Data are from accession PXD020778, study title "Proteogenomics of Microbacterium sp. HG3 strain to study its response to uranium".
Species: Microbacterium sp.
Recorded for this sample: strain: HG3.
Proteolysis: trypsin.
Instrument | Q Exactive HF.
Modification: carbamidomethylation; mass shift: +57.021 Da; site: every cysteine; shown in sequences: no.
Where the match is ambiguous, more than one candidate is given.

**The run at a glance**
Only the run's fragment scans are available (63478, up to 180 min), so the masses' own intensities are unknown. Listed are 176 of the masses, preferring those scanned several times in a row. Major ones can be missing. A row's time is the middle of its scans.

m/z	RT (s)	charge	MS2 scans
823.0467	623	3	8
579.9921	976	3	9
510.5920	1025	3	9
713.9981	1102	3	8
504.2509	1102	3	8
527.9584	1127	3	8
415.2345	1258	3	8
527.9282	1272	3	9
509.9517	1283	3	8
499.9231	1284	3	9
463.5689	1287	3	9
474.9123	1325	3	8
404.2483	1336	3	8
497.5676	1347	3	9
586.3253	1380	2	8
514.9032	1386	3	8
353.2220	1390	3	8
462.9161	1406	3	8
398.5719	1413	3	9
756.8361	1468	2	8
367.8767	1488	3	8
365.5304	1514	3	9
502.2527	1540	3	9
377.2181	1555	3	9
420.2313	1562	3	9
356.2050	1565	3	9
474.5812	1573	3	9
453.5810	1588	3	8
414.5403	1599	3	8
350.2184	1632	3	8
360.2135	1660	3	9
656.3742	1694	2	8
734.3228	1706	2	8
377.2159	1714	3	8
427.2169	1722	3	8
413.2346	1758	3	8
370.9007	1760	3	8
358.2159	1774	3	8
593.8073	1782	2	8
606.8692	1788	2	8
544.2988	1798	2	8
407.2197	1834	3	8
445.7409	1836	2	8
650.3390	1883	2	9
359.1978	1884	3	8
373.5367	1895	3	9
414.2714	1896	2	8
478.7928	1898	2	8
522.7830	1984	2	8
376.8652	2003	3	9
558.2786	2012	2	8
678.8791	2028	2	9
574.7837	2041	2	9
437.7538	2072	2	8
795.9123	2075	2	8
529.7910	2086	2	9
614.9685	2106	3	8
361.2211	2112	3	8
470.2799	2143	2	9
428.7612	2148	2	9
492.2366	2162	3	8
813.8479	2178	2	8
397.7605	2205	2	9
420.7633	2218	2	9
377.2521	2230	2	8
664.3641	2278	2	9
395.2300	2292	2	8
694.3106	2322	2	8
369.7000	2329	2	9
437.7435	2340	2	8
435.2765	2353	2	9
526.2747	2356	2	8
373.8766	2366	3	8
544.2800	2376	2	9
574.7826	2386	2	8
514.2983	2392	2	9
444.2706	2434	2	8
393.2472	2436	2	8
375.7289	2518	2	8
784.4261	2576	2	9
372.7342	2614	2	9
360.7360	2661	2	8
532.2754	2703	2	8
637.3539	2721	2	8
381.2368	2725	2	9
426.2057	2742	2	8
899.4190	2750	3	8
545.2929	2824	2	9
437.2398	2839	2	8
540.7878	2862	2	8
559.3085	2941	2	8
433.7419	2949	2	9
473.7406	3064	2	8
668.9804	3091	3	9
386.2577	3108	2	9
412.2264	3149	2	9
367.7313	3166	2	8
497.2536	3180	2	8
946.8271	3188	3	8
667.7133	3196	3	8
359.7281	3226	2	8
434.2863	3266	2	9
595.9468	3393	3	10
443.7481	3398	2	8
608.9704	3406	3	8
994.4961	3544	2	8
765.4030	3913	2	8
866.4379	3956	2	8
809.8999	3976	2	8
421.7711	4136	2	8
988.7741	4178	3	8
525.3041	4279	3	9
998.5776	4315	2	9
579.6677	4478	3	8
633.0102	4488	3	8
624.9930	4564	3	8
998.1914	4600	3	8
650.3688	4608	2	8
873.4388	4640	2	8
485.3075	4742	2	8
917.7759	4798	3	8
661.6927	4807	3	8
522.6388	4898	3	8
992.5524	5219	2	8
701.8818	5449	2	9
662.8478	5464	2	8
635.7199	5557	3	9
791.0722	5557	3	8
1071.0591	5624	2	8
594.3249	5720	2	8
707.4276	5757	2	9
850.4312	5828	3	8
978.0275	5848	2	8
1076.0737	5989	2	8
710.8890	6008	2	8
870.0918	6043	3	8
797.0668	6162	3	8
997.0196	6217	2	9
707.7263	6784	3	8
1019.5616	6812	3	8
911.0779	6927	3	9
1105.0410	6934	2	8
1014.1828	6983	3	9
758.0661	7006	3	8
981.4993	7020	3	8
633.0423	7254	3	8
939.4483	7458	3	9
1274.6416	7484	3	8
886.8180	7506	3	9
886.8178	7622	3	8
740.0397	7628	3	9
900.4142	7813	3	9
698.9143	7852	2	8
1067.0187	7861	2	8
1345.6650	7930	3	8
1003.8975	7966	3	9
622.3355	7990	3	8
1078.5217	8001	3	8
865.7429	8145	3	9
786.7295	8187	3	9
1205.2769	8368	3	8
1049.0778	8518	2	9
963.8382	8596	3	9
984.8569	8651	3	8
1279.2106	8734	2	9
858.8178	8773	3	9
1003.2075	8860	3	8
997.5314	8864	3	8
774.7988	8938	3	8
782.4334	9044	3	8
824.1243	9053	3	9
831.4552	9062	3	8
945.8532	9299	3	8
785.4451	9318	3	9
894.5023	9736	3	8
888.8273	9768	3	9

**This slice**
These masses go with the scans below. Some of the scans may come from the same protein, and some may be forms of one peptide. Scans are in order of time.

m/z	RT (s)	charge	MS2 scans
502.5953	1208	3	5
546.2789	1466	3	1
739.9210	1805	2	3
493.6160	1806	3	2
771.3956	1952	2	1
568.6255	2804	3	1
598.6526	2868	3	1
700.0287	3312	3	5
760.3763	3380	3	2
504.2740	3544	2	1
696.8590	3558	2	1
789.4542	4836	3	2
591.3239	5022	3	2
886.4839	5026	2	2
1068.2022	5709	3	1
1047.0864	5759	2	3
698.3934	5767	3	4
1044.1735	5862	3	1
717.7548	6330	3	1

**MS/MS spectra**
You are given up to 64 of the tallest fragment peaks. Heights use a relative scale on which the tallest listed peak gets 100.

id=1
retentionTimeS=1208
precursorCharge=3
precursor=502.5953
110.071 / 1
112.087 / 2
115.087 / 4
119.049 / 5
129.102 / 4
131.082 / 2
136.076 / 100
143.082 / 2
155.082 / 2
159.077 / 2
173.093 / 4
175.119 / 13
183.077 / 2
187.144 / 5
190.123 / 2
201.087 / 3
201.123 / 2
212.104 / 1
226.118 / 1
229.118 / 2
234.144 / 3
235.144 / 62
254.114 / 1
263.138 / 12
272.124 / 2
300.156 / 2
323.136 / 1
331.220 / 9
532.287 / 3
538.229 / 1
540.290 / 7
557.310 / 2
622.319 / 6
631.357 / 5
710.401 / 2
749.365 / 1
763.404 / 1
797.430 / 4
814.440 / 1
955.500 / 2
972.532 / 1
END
Ranked matches:
* YVEAASASGLPERR	0.90
Peak annotations: 136.076 immonium Y | 235.144 a2 | 175.119 y1 | 263.138 b2 | 331.220 y2 | 540.290 y4-NH3 | 622.319 y12(2+) | 173.093 internal EA-CO | 797.430 y7-NH3 | 115.087 internal AA-CO | 201.087 internal EA | 159.077 internal AS | 300.156 internal VEA | 112.087 immonium R-NH3 | 229.118 internal VE | 201.123 internal VE-CO | 557.310 y4 | 183.077 internal EA-H2O | 710.401 y6-NH3 | 131.082 internal AS-CO | 143.082 internal AA | 955.500 y9-NH3 | 272.124 internal EAA | 254.114 internal EAA-H2O | 814.440 y7 | 972.532 y9

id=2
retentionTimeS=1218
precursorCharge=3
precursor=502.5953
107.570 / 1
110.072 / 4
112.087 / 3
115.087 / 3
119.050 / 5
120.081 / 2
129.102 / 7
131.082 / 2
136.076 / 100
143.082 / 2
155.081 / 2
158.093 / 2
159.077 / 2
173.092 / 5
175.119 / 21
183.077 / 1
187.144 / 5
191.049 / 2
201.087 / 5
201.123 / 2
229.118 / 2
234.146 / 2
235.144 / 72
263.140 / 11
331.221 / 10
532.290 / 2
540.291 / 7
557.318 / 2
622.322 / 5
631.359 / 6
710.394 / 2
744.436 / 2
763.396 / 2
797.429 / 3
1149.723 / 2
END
Same precursor as scan 1 and at about the same time. Shared peaks include scan 1's b2, y1, y2, y4 and y12(2+).
Ranked matches:
* YVEAASASGLPERR	0.90
Peak annotations: 136.076 immonium Y | 235.144 a2 | 175.119 y1 | 263.140 b2 | 331.221 y2 | 540.291 y4-NH3 | 201.087 internal EA | 173.092 internal EA-CO | 622.322 y12(2+) | 115.087 internal AA-CO | 112.087 immonium R-NH3 | 797.429 y7-NH3 | 557.318 y4 | 143.082 internal AA | 229.118 internal VE | 710.394 y6-NH3 | 159.077 internal AS | 131.082 internal AS-CO | 201.123 internal VE-CO | 158.093 y1-NH3 | 183.077 internal EA-H2O

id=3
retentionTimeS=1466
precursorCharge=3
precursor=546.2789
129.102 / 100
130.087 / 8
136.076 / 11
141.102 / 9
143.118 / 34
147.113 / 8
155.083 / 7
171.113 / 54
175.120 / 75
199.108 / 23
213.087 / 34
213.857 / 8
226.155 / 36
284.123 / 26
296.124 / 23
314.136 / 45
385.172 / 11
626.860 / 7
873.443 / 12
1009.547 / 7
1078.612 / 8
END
Ranked matches: unidentified

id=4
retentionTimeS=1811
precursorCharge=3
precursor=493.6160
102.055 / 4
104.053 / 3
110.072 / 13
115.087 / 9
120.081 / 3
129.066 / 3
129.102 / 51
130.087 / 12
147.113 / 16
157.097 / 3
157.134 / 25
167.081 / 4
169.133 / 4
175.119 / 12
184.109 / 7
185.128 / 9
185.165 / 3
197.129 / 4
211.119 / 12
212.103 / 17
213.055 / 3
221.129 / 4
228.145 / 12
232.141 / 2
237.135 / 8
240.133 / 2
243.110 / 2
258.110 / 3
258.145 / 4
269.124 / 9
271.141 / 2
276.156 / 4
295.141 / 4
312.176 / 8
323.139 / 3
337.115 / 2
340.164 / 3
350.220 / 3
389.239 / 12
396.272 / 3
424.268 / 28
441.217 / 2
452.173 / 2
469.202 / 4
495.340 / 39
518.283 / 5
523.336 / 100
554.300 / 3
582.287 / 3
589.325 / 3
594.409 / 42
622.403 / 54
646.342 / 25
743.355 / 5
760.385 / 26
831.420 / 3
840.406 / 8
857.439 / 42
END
Ranked matches:
* ARPVVVPNGAELEK	0.99
Peak annotations: 523.336 b5 | 622.403 b6 | 129.102 y1-H2O | 857.439 y8 | 594.409 a6 | 495.340 a5 | 424.268 b4 | 760.385 y7 | 646.342 y6 | 212.103 internal PN | 147.113 y1 | 211.119 b2-NH3 | 130.087 y1-NH3 | 389.239 y3 | 228.145 b2 | 269.124 internal PNG | 840.406 y8-NH3 | 184.109 internal PN-CO | 518.283 y4 | 743.355 y7-NH3 | 258.145 y2-H2O | 169.133 internal PV-CO | 102.055 immonium E | 276.156 y2 | 469.202 internal PNGAE | 197.129 internal PV | 340.164 internal PNGA | 258.110 internal GAE | 582.287 internal PNGAEL | 396.272 a4 | 129.066 internal GA | 589.325 y5 | 243.110 internal NGA

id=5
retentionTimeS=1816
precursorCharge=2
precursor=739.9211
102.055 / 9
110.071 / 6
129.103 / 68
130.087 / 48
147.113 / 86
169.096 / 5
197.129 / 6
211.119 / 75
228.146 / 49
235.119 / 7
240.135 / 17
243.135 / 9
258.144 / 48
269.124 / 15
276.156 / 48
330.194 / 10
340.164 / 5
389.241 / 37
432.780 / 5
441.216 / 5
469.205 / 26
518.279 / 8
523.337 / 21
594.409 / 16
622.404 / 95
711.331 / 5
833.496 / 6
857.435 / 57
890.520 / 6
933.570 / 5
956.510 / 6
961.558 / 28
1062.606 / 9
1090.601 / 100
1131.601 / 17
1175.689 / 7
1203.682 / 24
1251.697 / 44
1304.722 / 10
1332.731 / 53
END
The same neutral mass as scan 4, at another charge and at about the same time. Shared peaks include that scan's b2, b5, b6, y1, y2, y3, y4 and y8.
Ranked matches:
* ARPVVVPNGAELEK	0.99
Peak annotations: 1090.601 b11 | 622.404 b6 | 147.113 y1 | 211.119 b2-NH3 | 129.103 y1-H2O | 857.435 y8 | 1332.731 b13 | 228.146 b2 | 130.087 y1-NH3 | 258.144 y2-H2O | 276.156 y2 | 1251.697 y12 | 389.241 y3 | 961.558 b10 | 469.205 internal PNGAE | 1203.682 b12 | 523.337 b5 | 594.409 a6 | 269.124 internal PNG | 102.055 immonium E | 1062.606 a11 | 243.135 internal EL | 518.279 y4 | 1175.689 a12 | 833.496 b8 | 890.520 b9 | 956.510 y9 | 197.129 internal PV | 340.164 internal PNGA

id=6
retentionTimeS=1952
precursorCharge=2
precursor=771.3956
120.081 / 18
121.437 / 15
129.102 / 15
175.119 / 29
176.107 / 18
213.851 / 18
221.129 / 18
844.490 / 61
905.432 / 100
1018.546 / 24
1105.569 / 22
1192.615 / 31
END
Ranked matches:
* FTTSSSSPTVTVATR	0.90
Peak annotations: 844.490 y8 | 1192.615 y12 | 175.119 y1 | 1018.546 y10 | 1105.569 y11 | 120.081 immonium F | 221.129 a2

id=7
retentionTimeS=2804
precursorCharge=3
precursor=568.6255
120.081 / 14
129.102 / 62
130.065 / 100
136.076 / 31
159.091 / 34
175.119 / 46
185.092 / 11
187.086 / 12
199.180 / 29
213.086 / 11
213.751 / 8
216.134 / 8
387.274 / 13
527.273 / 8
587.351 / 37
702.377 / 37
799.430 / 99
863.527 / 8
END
Ranked matches:
* SKTTEAWTPDAELVR	0.90
Peak annotations: 799.430 y7 | 175.119 y1 | 702.377 y6 | 587.351 y5 | 159.091 immonium W | 387.274 y3 | 185.092 internal PD-CO | 213.086 internal PD | 216.134 b2

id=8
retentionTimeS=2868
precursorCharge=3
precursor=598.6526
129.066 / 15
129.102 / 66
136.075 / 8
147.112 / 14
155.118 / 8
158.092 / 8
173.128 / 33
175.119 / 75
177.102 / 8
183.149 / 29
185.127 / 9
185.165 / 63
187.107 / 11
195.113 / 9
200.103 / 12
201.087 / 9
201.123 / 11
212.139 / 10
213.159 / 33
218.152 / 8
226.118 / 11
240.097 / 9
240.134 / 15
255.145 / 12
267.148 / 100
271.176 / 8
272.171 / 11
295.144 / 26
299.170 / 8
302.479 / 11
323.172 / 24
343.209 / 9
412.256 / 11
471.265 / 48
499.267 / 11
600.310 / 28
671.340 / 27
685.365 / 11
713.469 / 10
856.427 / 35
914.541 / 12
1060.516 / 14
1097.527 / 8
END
Ranked matches:
* VIAGAPPQGFGGAAEGAAPR	0.90
Peak annotations: 175.119 y1 | 185.165 a2 | 471.265 y5 | 856.427 y10 | 213.159 b2 | 600.310 y6 | 671.340 y7 | 323.172 internal PPQ | 240.134 internal AAP | 129.066 internal AG | 1060.516 y12 | 200.103 internal AGA | 255.145 y2-NH3 | 272.171 y2 | 226.118 internal PQ | 412.256 b5 | 201.087 internal AE | 185.127 internal IA | 343.209 y3 | 195.113 internal PP | 158.092 y1-NH3

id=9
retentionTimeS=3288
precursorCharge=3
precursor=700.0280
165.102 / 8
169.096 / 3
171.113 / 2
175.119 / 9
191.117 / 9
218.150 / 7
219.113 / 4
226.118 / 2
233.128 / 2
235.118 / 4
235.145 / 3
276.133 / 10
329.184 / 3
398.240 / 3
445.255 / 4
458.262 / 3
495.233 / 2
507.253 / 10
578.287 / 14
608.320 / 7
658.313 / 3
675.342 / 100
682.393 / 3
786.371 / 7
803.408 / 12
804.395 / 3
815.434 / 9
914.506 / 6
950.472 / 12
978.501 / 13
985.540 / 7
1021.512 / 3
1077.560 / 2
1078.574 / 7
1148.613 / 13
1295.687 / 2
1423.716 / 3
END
Ranked matches:
* YPPHLPTTAVAFQPAGSSTR	0.99
Peak annotations: 675.342 y7 | 578.287 y6 | 978.501 b9 | 1148.613 b11 | 803.408 y8 | 950.472 y9 | 507.253 y5 | 276.133 internal FQ | 191.117 internal AF-CO | 175.119 y1 | 608.320 b5 | 786.371 y8-NH3 | 219.113 internal AF | 445.255 internal PPHL | 235.118 internal PH | 658.313 y7-NH3 | 1021.512 y10 | 1423.716 b13 | 169.096 internal PA | 171.113 internal AV | 1295.687 b12 | 495.233 b4 | 233.128 a2 | 1077.560 b10 | 226.118 internal QP

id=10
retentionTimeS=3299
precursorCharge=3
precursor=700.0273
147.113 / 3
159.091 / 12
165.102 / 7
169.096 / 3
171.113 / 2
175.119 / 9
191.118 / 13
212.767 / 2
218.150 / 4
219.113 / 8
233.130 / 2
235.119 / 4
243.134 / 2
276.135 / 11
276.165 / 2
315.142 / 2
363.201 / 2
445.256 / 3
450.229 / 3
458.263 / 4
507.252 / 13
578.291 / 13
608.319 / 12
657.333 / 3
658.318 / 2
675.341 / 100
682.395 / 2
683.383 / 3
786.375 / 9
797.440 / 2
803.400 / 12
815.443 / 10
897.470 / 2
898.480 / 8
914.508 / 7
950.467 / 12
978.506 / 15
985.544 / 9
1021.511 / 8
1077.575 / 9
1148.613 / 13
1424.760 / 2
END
Same precursor as scan 9 and at about the same time. Shared peaks include scan 9's b11, y1, y5, y6, y7, y8, y9 and y10.
Ranked matches:
* YPPHLPTTAVAFQPAGSSTR	0.99
Peak annotations: 675.341 y7 | 978.506 b9 | 191.118 internal AF-CO | 578.291 y6 | 507.252 y5 | 1148.613 b11 | 803.400 y8 | 950.467 y9 | 608.319 b5 | 276.135 internal FQ | 786.375 y8-NH3 | 175.119 y1 | 1077.575 b10 | 219.113 internal AF | 1021.511 y10 | 235.119 internal PH | 169.096 internal PA | 450.229 y4 | 445.256 internal PPHL | 657.333 y7-H2O | 658.318 y7-NH3 | 363.201 y3 | 233.130 a2 | 276.165 y2 | 171.113 internal AV

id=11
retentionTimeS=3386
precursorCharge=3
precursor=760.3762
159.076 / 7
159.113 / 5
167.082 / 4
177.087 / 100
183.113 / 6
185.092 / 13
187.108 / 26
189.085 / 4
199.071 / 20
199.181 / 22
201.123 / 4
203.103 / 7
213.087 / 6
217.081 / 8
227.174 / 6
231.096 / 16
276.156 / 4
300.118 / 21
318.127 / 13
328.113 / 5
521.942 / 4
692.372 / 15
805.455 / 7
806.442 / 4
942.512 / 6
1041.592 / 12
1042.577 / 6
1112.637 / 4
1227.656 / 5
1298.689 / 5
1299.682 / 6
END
Ranked matches:
* LIDNHVLHVADASATTDTEVSA	0.90
Peak annotations: 177.087 y2 | 187.108 internal VS | 199.181 a2 | 300.118 internal TTD-H2O | 199.071 internal TD-H2O | 231.096 internal TE | 692.372 b6 | 318.127 internal TTD | 185.092 internal TT-H2O | 1041.592 b9 | 217.081 internal TD | 203.103 internal TT | 805.455 b7 | 159.076 y2-H2O | 1299.682 b12 13C | 213.087 internal TE-H2O | 227.174 b2 | 942.512 b8 | 1227.656 b11 | 159.113 internal VS-CO | 1298.689 b12 | 276.156 y3 | 1112.637 b10 | 189.085 internal TD-CO

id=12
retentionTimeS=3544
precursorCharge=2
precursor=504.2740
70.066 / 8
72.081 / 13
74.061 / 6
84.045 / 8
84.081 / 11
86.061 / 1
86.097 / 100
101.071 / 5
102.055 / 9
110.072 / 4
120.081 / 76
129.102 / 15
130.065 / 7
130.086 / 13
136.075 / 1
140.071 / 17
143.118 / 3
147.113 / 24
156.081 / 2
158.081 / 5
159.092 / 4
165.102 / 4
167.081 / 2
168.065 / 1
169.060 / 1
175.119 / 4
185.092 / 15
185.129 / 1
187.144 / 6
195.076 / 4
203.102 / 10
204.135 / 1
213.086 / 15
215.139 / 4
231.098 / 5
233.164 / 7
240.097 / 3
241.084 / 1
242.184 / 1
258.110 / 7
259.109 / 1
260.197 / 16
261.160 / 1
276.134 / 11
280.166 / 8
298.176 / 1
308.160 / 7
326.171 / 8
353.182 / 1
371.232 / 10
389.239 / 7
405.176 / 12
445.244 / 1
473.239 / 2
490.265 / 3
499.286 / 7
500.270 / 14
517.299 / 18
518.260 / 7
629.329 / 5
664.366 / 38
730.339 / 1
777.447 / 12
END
Ranked matches:
* ETLFQEIK	0.99
Peak annotations: 86.097 immonium L/I | 120.081 immonium F | 664.366 y5 | 147.113 y1 | 517.299 y4 | 260.197 y2 | 129.102 y1-H2O | 213.086 b2-H2O | 500.270 y4-NH3 | 130.086 y1-NH3 | 777.447 y6 | 405.176 internal FQE | 84.081 immonium K-NH3 | 276.134 internal FQ | 203.102 a2 | 371.232 y3-H2O | 102.055 a1 | 326.171 b3-H2O | 84.045 immonium E-H2O | 518.260 internal LFQE | 499.286 y4-H2O | 258.110 internal QE | 389.239 y3 | 233.164 internal LF-CO | 74.061 immonium T | 187.144 internal TL-CO | 231.098 b2 | 101.071 immonium Q | 215.139 internal TL | 490.265 internal TLFQ | 240.097 internal QE-H2O | 473.239 b4-H2O | 261.160 internal LF | 730.339 b6-H2O | 242.184 y2-H2O

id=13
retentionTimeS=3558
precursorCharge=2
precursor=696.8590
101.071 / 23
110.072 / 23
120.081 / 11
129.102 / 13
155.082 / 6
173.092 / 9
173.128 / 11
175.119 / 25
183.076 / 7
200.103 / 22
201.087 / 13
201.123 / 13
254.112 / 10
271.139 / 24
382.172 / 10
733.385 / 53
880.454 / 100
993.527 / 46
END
Ranked matches:
* EAAQLFSESAIAR	0.90
Peak annotations: 880.454 y8 | 733.385 y7 | 175.119 y1 | 271.139 internal AAQ | 101.071 immonium Q | 200.103 internal AQ | 201.087 b2 | 120.081 immonium F | 382.172 b4-H2O | 254.112 b3-H2O | 173.092 a2 | 183.076 b2-H2O

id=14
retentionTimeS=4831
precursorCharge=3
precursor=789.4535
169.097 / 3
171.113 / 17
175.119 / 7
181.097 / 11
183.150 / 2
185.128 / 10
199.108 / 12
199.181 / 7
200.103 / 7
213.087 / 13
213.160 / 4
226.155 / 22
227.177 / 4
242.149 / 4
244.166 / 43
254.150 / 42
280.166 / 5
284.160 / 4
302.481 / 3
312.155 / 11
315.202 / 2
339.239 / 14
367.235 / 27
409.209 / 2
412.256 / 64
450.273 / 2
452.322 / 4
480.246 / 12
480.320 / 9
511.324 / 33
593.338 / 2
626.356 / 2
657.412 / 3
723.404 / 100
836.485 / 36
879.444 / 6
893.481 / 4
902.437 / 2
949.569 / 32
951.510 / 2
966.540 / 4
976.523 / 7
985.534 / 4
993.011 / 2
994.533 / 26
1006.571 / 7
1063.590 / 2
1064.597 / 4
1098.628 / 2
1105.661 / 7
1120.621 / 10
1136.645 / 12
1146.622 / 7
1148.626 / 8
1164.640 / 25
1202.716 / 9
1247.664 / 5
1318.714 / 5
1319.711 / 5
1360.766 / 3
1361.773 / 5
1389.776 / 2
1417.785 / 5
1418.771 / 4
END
Ranked matches:
* GLPTVVRAPDGTPGVIIPDVPAPK	0.98
Peak annotations: 723.404 y7 | 412.256 y4 | 244.166 y2 | 254.150 internal PGV | 836.485 y8 | 511.324 y5 | 949.569 y9 | 367.235 internal PGVI | 1164.640 b12 | 226.155 y2-H2O | 171.113 b2 | 213.087 internal PD | 199.108 internal PT | 480.246 internal PDVPA | 1136.645 a12 | 181.097 internal PT-H2O | 312.155 internal PDV | 480.320 internal PGVII | 1202.716 y12 | 199.181 internal II-CO | 1105.661 y11 | 1006.571 b10 | 1146.622 b12-H2O | 1319.711 b14 13C | 1318.714 b14 | 1417.785 b15 | 227.177 internal II | 213.160 internal VI | 169.097 internal AP | 626.356 y6 | 1063.590 b11 | 450.273 b5-H2O | 315.202 y3 | 1098.628 y22(2+) | 409.209 internal PDVP

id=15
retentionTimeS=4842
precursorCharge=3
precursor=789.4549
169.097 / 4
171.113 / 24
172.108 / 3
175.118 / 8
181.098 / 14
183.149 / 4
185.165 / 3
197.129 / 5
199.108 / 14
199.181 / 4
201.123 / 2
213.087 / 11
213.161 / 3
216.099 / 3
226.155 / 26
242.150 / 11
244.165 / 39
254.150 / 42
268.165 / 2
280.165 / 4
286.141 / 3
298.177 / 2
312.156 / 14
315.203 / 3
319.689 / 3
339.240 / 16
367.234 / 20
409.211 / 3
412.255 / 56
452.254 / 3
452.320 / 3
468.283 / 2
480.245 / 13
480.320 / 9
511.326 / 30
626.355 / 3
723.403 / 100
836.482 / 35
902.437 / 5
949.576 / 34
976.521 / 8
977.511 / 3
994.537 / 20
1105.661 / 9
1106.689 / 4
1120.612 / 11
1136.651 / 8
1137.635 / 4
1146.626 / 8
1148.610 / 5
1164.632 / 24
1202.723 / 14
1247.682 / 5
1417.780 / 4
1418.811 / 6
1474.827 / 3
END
The same precursor as scan 14 and at about the same time. Recurring here: scan 14's y4, y5, y6, y7, y8, y9, y11 and y12.
Ranked matches:
* GLPTVVRAPDGTPGVIIPDVPAPK	0.98
Peak annotations: 723.403 y7 | 412.255 y4 | 254.150 internal PGV | 244.165 y2 | 836.482 y8 | 949.576 y9 | 511.326 y5 | 226.155 y2-H2O | 171.113 b2 | 1164.632 b12 | 367.234 internal PGVI | 1202.723 y12 | 312.156 internal PDV | 199.108 internal PT | 181.098 internal PT-H2O | 480.245 internal PDVPA | 213.087 internal PD | 1105.661 y11 | 480.320 internal PGVII | 1146.626 b12-H2O | 197.129 internal VP | 169.097 internal AP | 1417.780 b15 | 213.161 internal VI | 315.203 y3 | 626.355 y6 | 409.211 internal PDVP | 185.165 internal VI-CO | 468.283 b5 | 201.123 internal TV | 268.165 b3 | 298.177 y3-NH3

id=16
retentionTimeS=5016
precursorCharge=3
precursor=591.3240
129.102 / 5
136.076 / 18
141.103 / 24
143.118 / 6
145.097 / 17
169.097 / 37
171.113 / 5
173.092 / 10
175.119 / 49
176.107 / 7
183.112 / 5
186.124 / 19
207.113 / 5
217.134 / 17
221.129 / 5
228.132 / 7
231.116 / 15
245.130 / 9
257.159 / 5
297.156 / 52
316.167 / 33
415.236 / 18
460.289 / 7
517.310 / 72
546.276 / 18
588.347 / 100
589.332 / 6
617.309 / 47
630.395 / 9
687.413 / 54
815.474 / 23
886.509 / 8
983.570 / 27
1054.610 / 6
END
Ranked matches:
* ATPFAVMAPAQVAGSVVR	0.99
Peak annotations: 588.347 y6 | 517.310 y5 | 687.413 y7 | 297.156 internal PAQ | 175.119 y1 | 617.309 internal PFAVMA | 169.097 internal AP | 316.167 internal PFA | 983.570 y10 | 141.103 internal AP-CO | 815.474 y8 | 546.276 internal PFAVM | 415.236 internal PFAV | 217.134 internal PF-CO | 145.097 a2 | 231.116 internal VM | 173.092 b2 | 245.130 internal PF | 886.509 y9 | 228.132 internal QV | 460.289 y4 | 143.118 internal AV-CO | 1054.610 y11 | 257.159 y2-NH3 | 171.113 internal AV

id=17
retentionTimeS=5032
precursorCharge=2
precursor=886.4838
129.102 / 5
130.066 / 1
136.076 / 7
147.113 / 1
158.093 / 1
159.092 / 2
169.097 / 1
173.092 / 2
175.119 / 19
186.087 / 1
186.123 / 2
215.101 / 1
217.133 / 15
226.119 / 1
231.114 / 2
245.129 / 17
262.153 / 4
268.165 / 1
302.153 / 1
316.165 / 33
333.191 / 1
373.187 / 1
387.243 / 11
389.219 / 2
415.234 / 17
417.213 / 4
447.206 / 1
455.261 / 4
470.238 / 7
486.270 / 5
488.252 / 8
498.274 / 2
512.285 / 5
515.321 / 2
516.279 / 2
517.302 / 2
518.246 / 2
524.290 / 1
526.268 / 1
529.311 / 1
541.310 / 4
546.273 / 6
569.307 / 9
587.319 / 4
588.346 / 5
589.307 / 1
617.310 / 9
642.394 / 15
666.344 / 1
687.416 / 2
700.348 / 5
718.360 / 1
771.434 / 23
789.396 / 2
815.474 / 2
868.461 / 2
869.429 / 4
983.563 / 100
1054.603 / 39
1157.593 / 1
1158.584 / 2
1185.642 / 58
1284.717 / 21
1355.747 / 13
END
Same neutral mass as scan 16, in a different charge state and at about the same time. The peaks in common include that scan's b2, y1, y6, y7, y8, y10 and y11.
Ranked matches:
* ATPFAVMAPAQVAGSVVR	0.99
Peak annotations: 983.563 y10 | 1185.642 y12 | 1054.603 y11 | 316.165 internal PFA | 1284.717 y13 | 175.119 y1 | 245.129 internal PF | 415.234 internal PFAV | 217.133 internal PF-CO | 1355.747 y14 | 569.307 b6-H2O | 617.310 internal PFAVMA | 488.252 b5 | 470.238 b5-H2O | 546.273 internal PFAVM | 588.346 y6 | 700.348 b7-H2O | 587.319 b6 | 417.213 b4 | 173.092 b2 | 815.474 y8 | 789.396 b8 | 231.114 internal VM | 687.416 y7 | 389.219 a4 | 302.153 internal AVM | 169.097 internal AP | 718.360 b7 | 373.187 internal AVMA | 158.093 y1-NH3

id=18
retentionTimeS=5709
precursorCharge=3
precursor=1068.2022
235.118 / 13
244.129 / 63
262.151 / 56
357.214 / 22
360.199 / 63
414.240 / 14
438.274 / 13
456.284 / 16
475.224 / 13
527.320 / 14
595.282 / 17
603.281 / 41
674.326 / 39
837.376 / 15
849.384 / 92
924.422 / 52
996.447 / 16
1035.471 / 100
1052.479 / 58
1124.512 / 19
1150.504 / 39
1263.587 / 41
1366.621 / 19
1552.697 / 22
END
Ranked matches:
* TAAIVAVAGGVPHEVDFDVSTLQSYAGADGQR isolated at M+1	0.90
Peak annotations: 849.384 y16-NH3(2+) | 244.129 b3 | 360.199 y3 | 1052.479 y10 | 924.422 y9 | 603.281 y6 | 674.326 y7 | 357.214 b4 | 456.284 b5 | 837.376 y8 | 527.320 b6 | 235.118 internal PH | 475.224 y4 | 438.274 b5-H2O

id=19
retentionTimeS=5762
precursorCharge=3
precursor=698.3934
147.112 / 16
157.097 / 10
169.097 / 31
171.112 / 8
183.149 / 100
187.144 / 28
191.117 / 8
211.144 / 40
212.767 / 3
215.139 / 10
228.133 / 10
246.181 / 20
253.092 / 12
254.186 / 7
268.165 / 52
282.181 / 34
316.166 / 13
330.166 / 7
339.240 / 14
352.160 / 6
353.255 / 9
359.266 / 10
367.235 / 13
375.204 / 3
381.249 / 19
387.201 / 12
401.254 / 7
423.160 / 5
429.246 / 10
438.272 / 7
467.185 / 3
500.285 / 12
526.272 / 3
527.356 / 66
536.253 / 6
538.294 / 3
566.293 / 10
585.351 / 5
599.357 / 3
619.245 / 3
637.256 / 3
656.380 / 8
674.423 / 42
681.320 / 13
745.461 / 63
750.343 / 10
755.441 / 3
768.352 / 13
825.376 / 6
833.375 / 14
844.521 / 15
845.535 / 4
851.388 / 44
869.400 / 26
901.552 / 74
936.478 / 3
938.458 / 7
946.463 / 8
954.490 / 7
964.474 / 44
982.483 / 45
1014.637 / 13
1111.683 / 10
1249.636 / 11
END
Ranked matches:
* TLDVHDSTLPLGVAFPAIVK	0.99
Peak annotations: 183.149 internal LP-CO | 901.552 y9 | 527.356 y5 | 745.461 y7 | 268.165 internal PLG | 982.483 b9 | 964.474 b9-H2O | 851.388 b8-H2O | 674.423 y6 | 211.144 internal LP | 282.181 internal PAI | 169.097 internal PA | 187.144 a2 | 869.400 b8 | 246.181 y2 | 381.249 internal LPLG | 147.112 y1 | 844.521 y8 | 681.320 b6 | 1014.637 y10 | 316.166 internal AFP | 367.235 internal PLGV | 768.352 b7 | 253.092 internal HD | 387.201 internal AFPA | 1249.636 b12 | 566.293 b5 | 750.343 b7-H2O | 228.133 internal GVA | 1111.683 y11 | 359.266 y3 | 215.139 b2 | 157.097 internal GV | 171.112 internal LG | 330.166 b3 | 954.490 a9 | 438.272 internal PLGVA | 352.160 internal DVH | 467.185 internal DVHD | 375.204 internal GVAF | 755.441 y15-H2O(2+)

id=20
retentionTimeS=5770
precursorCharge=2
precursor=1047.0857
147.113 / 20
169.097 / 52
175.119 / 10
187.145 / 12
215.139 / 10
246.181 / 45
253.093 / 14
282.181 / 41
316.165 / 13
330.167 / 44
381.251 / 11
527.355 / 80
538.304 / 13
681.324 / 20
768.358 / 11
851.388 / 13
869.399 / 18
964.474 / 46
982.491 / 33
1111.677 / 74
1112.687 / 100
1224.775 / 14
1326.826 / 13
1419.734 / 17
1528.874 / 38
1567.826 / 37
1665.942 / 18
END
Same neutral mass as scan 19, at another charge and at about the same time. Shared peaks include scan 19's b6, b7, b8, b9, y1, y2, y5 and y11.
Ranked matches:
* TLDVHDSTLPLGVAFPAIVK	0.99
Peak annotations: 1112.687 y11 13C | 527.355 y5 | 1111.677 y11 | 169.097 internal PA | 964.474 b9-H2O | 246.181 y2 | 330.167 b3 | 282.181 internal PAI | 982.491 b9 | 147.113 y1 | 681.324 b6 | 869.399 b8 | 1419.734 b14 | 1224.775 y12 | 253.093 internal HD | 851.388 b8-H2O | 316.165 internal AFP | 187.145 a2 | 768.358 b7 | 381.251 internal LPLG | 215.139 b2

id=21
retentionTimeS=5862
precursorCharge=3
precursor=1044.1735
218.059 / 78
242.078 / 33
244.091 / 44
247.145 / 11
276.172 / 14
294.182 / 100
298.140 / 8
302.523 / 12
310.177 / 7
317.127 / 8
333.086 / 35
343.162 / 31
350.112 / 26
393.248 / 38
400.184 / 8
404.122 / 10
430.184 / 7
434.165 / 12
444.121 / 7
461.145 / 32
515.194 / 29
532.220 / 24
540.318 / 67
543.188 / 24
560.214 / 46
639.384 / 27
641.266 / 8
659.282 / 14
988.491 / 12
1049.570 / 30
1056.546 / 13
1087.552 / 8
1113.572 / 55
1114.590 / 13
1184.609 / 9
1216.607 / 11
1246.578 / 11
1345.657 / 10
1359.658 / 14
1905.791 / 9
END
Ranked matches:
* GCDQVVFLNENRDVEELGGM[+15.9949]NVVFVFK	0.90
Peak annotations: 294.182 y2 | 218.059 b2 | 540.318 y4 | 1113.572 y10 | 560.214 b5 | 244.091 internal DQ | 393.248 y3 | 333.086 b3 | 461.145 b4 | 343.162 internal DQV | 639.384 y5 | 543.188 b5-NH3 | 532.220 a5 | 659.282 b6 | 276.172 y2-H2O | 1056.546 y9 | 247.145 internal VF | 404.122 internal CDQ | 641.266 b6-H2O | 444.121 b4-NH3

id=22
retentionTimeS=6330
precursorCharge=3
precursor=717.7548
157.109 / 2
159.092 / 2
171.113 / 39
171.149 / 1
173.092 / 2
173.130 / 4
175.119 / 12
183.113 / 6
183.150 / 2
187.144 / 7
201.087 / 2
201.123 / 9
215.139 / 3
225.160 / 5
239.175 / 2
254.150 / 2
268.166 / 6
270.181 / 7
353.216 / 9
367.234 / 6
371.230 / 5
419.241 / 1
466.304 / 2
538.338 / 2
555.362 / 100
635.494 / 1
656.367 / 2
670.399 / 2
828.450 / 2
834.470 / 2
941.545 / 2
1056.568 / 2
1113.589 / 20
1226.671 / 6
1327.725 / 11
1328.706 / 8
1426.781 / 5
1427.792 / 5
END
Ranked matches:
* AVVTLGTLADRLTGIDPGILR	0.90
Peak annotations: 555.362 y5 | 171.113 b2 | 175.119 y1 | 353.216 b4-H2O | 201.123 internal VT | 187.144 internal TL-CO | 270.181 b3 | 183.113 internal VT-H2O | 268.166 internal PGI | 371.230 b4 | 173.130 internal VT-CO | 215.139 internal TL | 834.470 y16(2+) | 466.304 b5-H2O | 157.109 y1-H2O | 538.338 y5-NH3

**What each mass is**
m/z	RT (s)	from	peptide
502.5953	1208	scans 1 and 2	YVEAASASGLPERR
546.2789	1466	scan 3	unknown
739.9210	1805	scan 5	ARPVVVPNGAELEK
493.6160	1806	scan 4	ARPVVVPNGAELEK
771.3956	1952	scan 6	FTTSSSSPTVTVATR
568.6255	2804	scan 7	SKTTEAWTPDAELVR
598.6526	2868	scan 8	VIAGAPPQGFGGAAEGAAPR
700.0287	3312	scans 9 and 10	YPPHLPTTAVAFQPAGSSTR
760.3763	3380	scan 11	LIDNHVLHVADASATTDTEVSA
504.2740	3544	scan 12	ETLFQEIK
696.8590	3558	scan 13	EAAQLFSESAIAR
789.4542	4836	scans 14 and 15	GLPTVVRAPDGTPGVIIPDVPAPK
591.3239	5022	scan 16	ATPFAVMAPAQVAGSVVR
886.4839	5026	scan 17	ATPFAVMAPAQVAGSVVR
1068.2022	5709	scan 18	TAAIVAVAGGVPHEVDFDVSTLQSYAGADGQR isolated at M+1
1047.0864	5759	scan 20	TLDVHDSTLPLGVAFPAIVK
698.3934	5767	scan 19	TLDVHDSTLPLGVAFPAIVK
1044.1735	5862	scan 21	GCDQVVFLNENRDVEELGGM[+15.9949]NVVFVFK
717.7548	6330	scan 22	AVVTLGTLADRLTGIDPGILR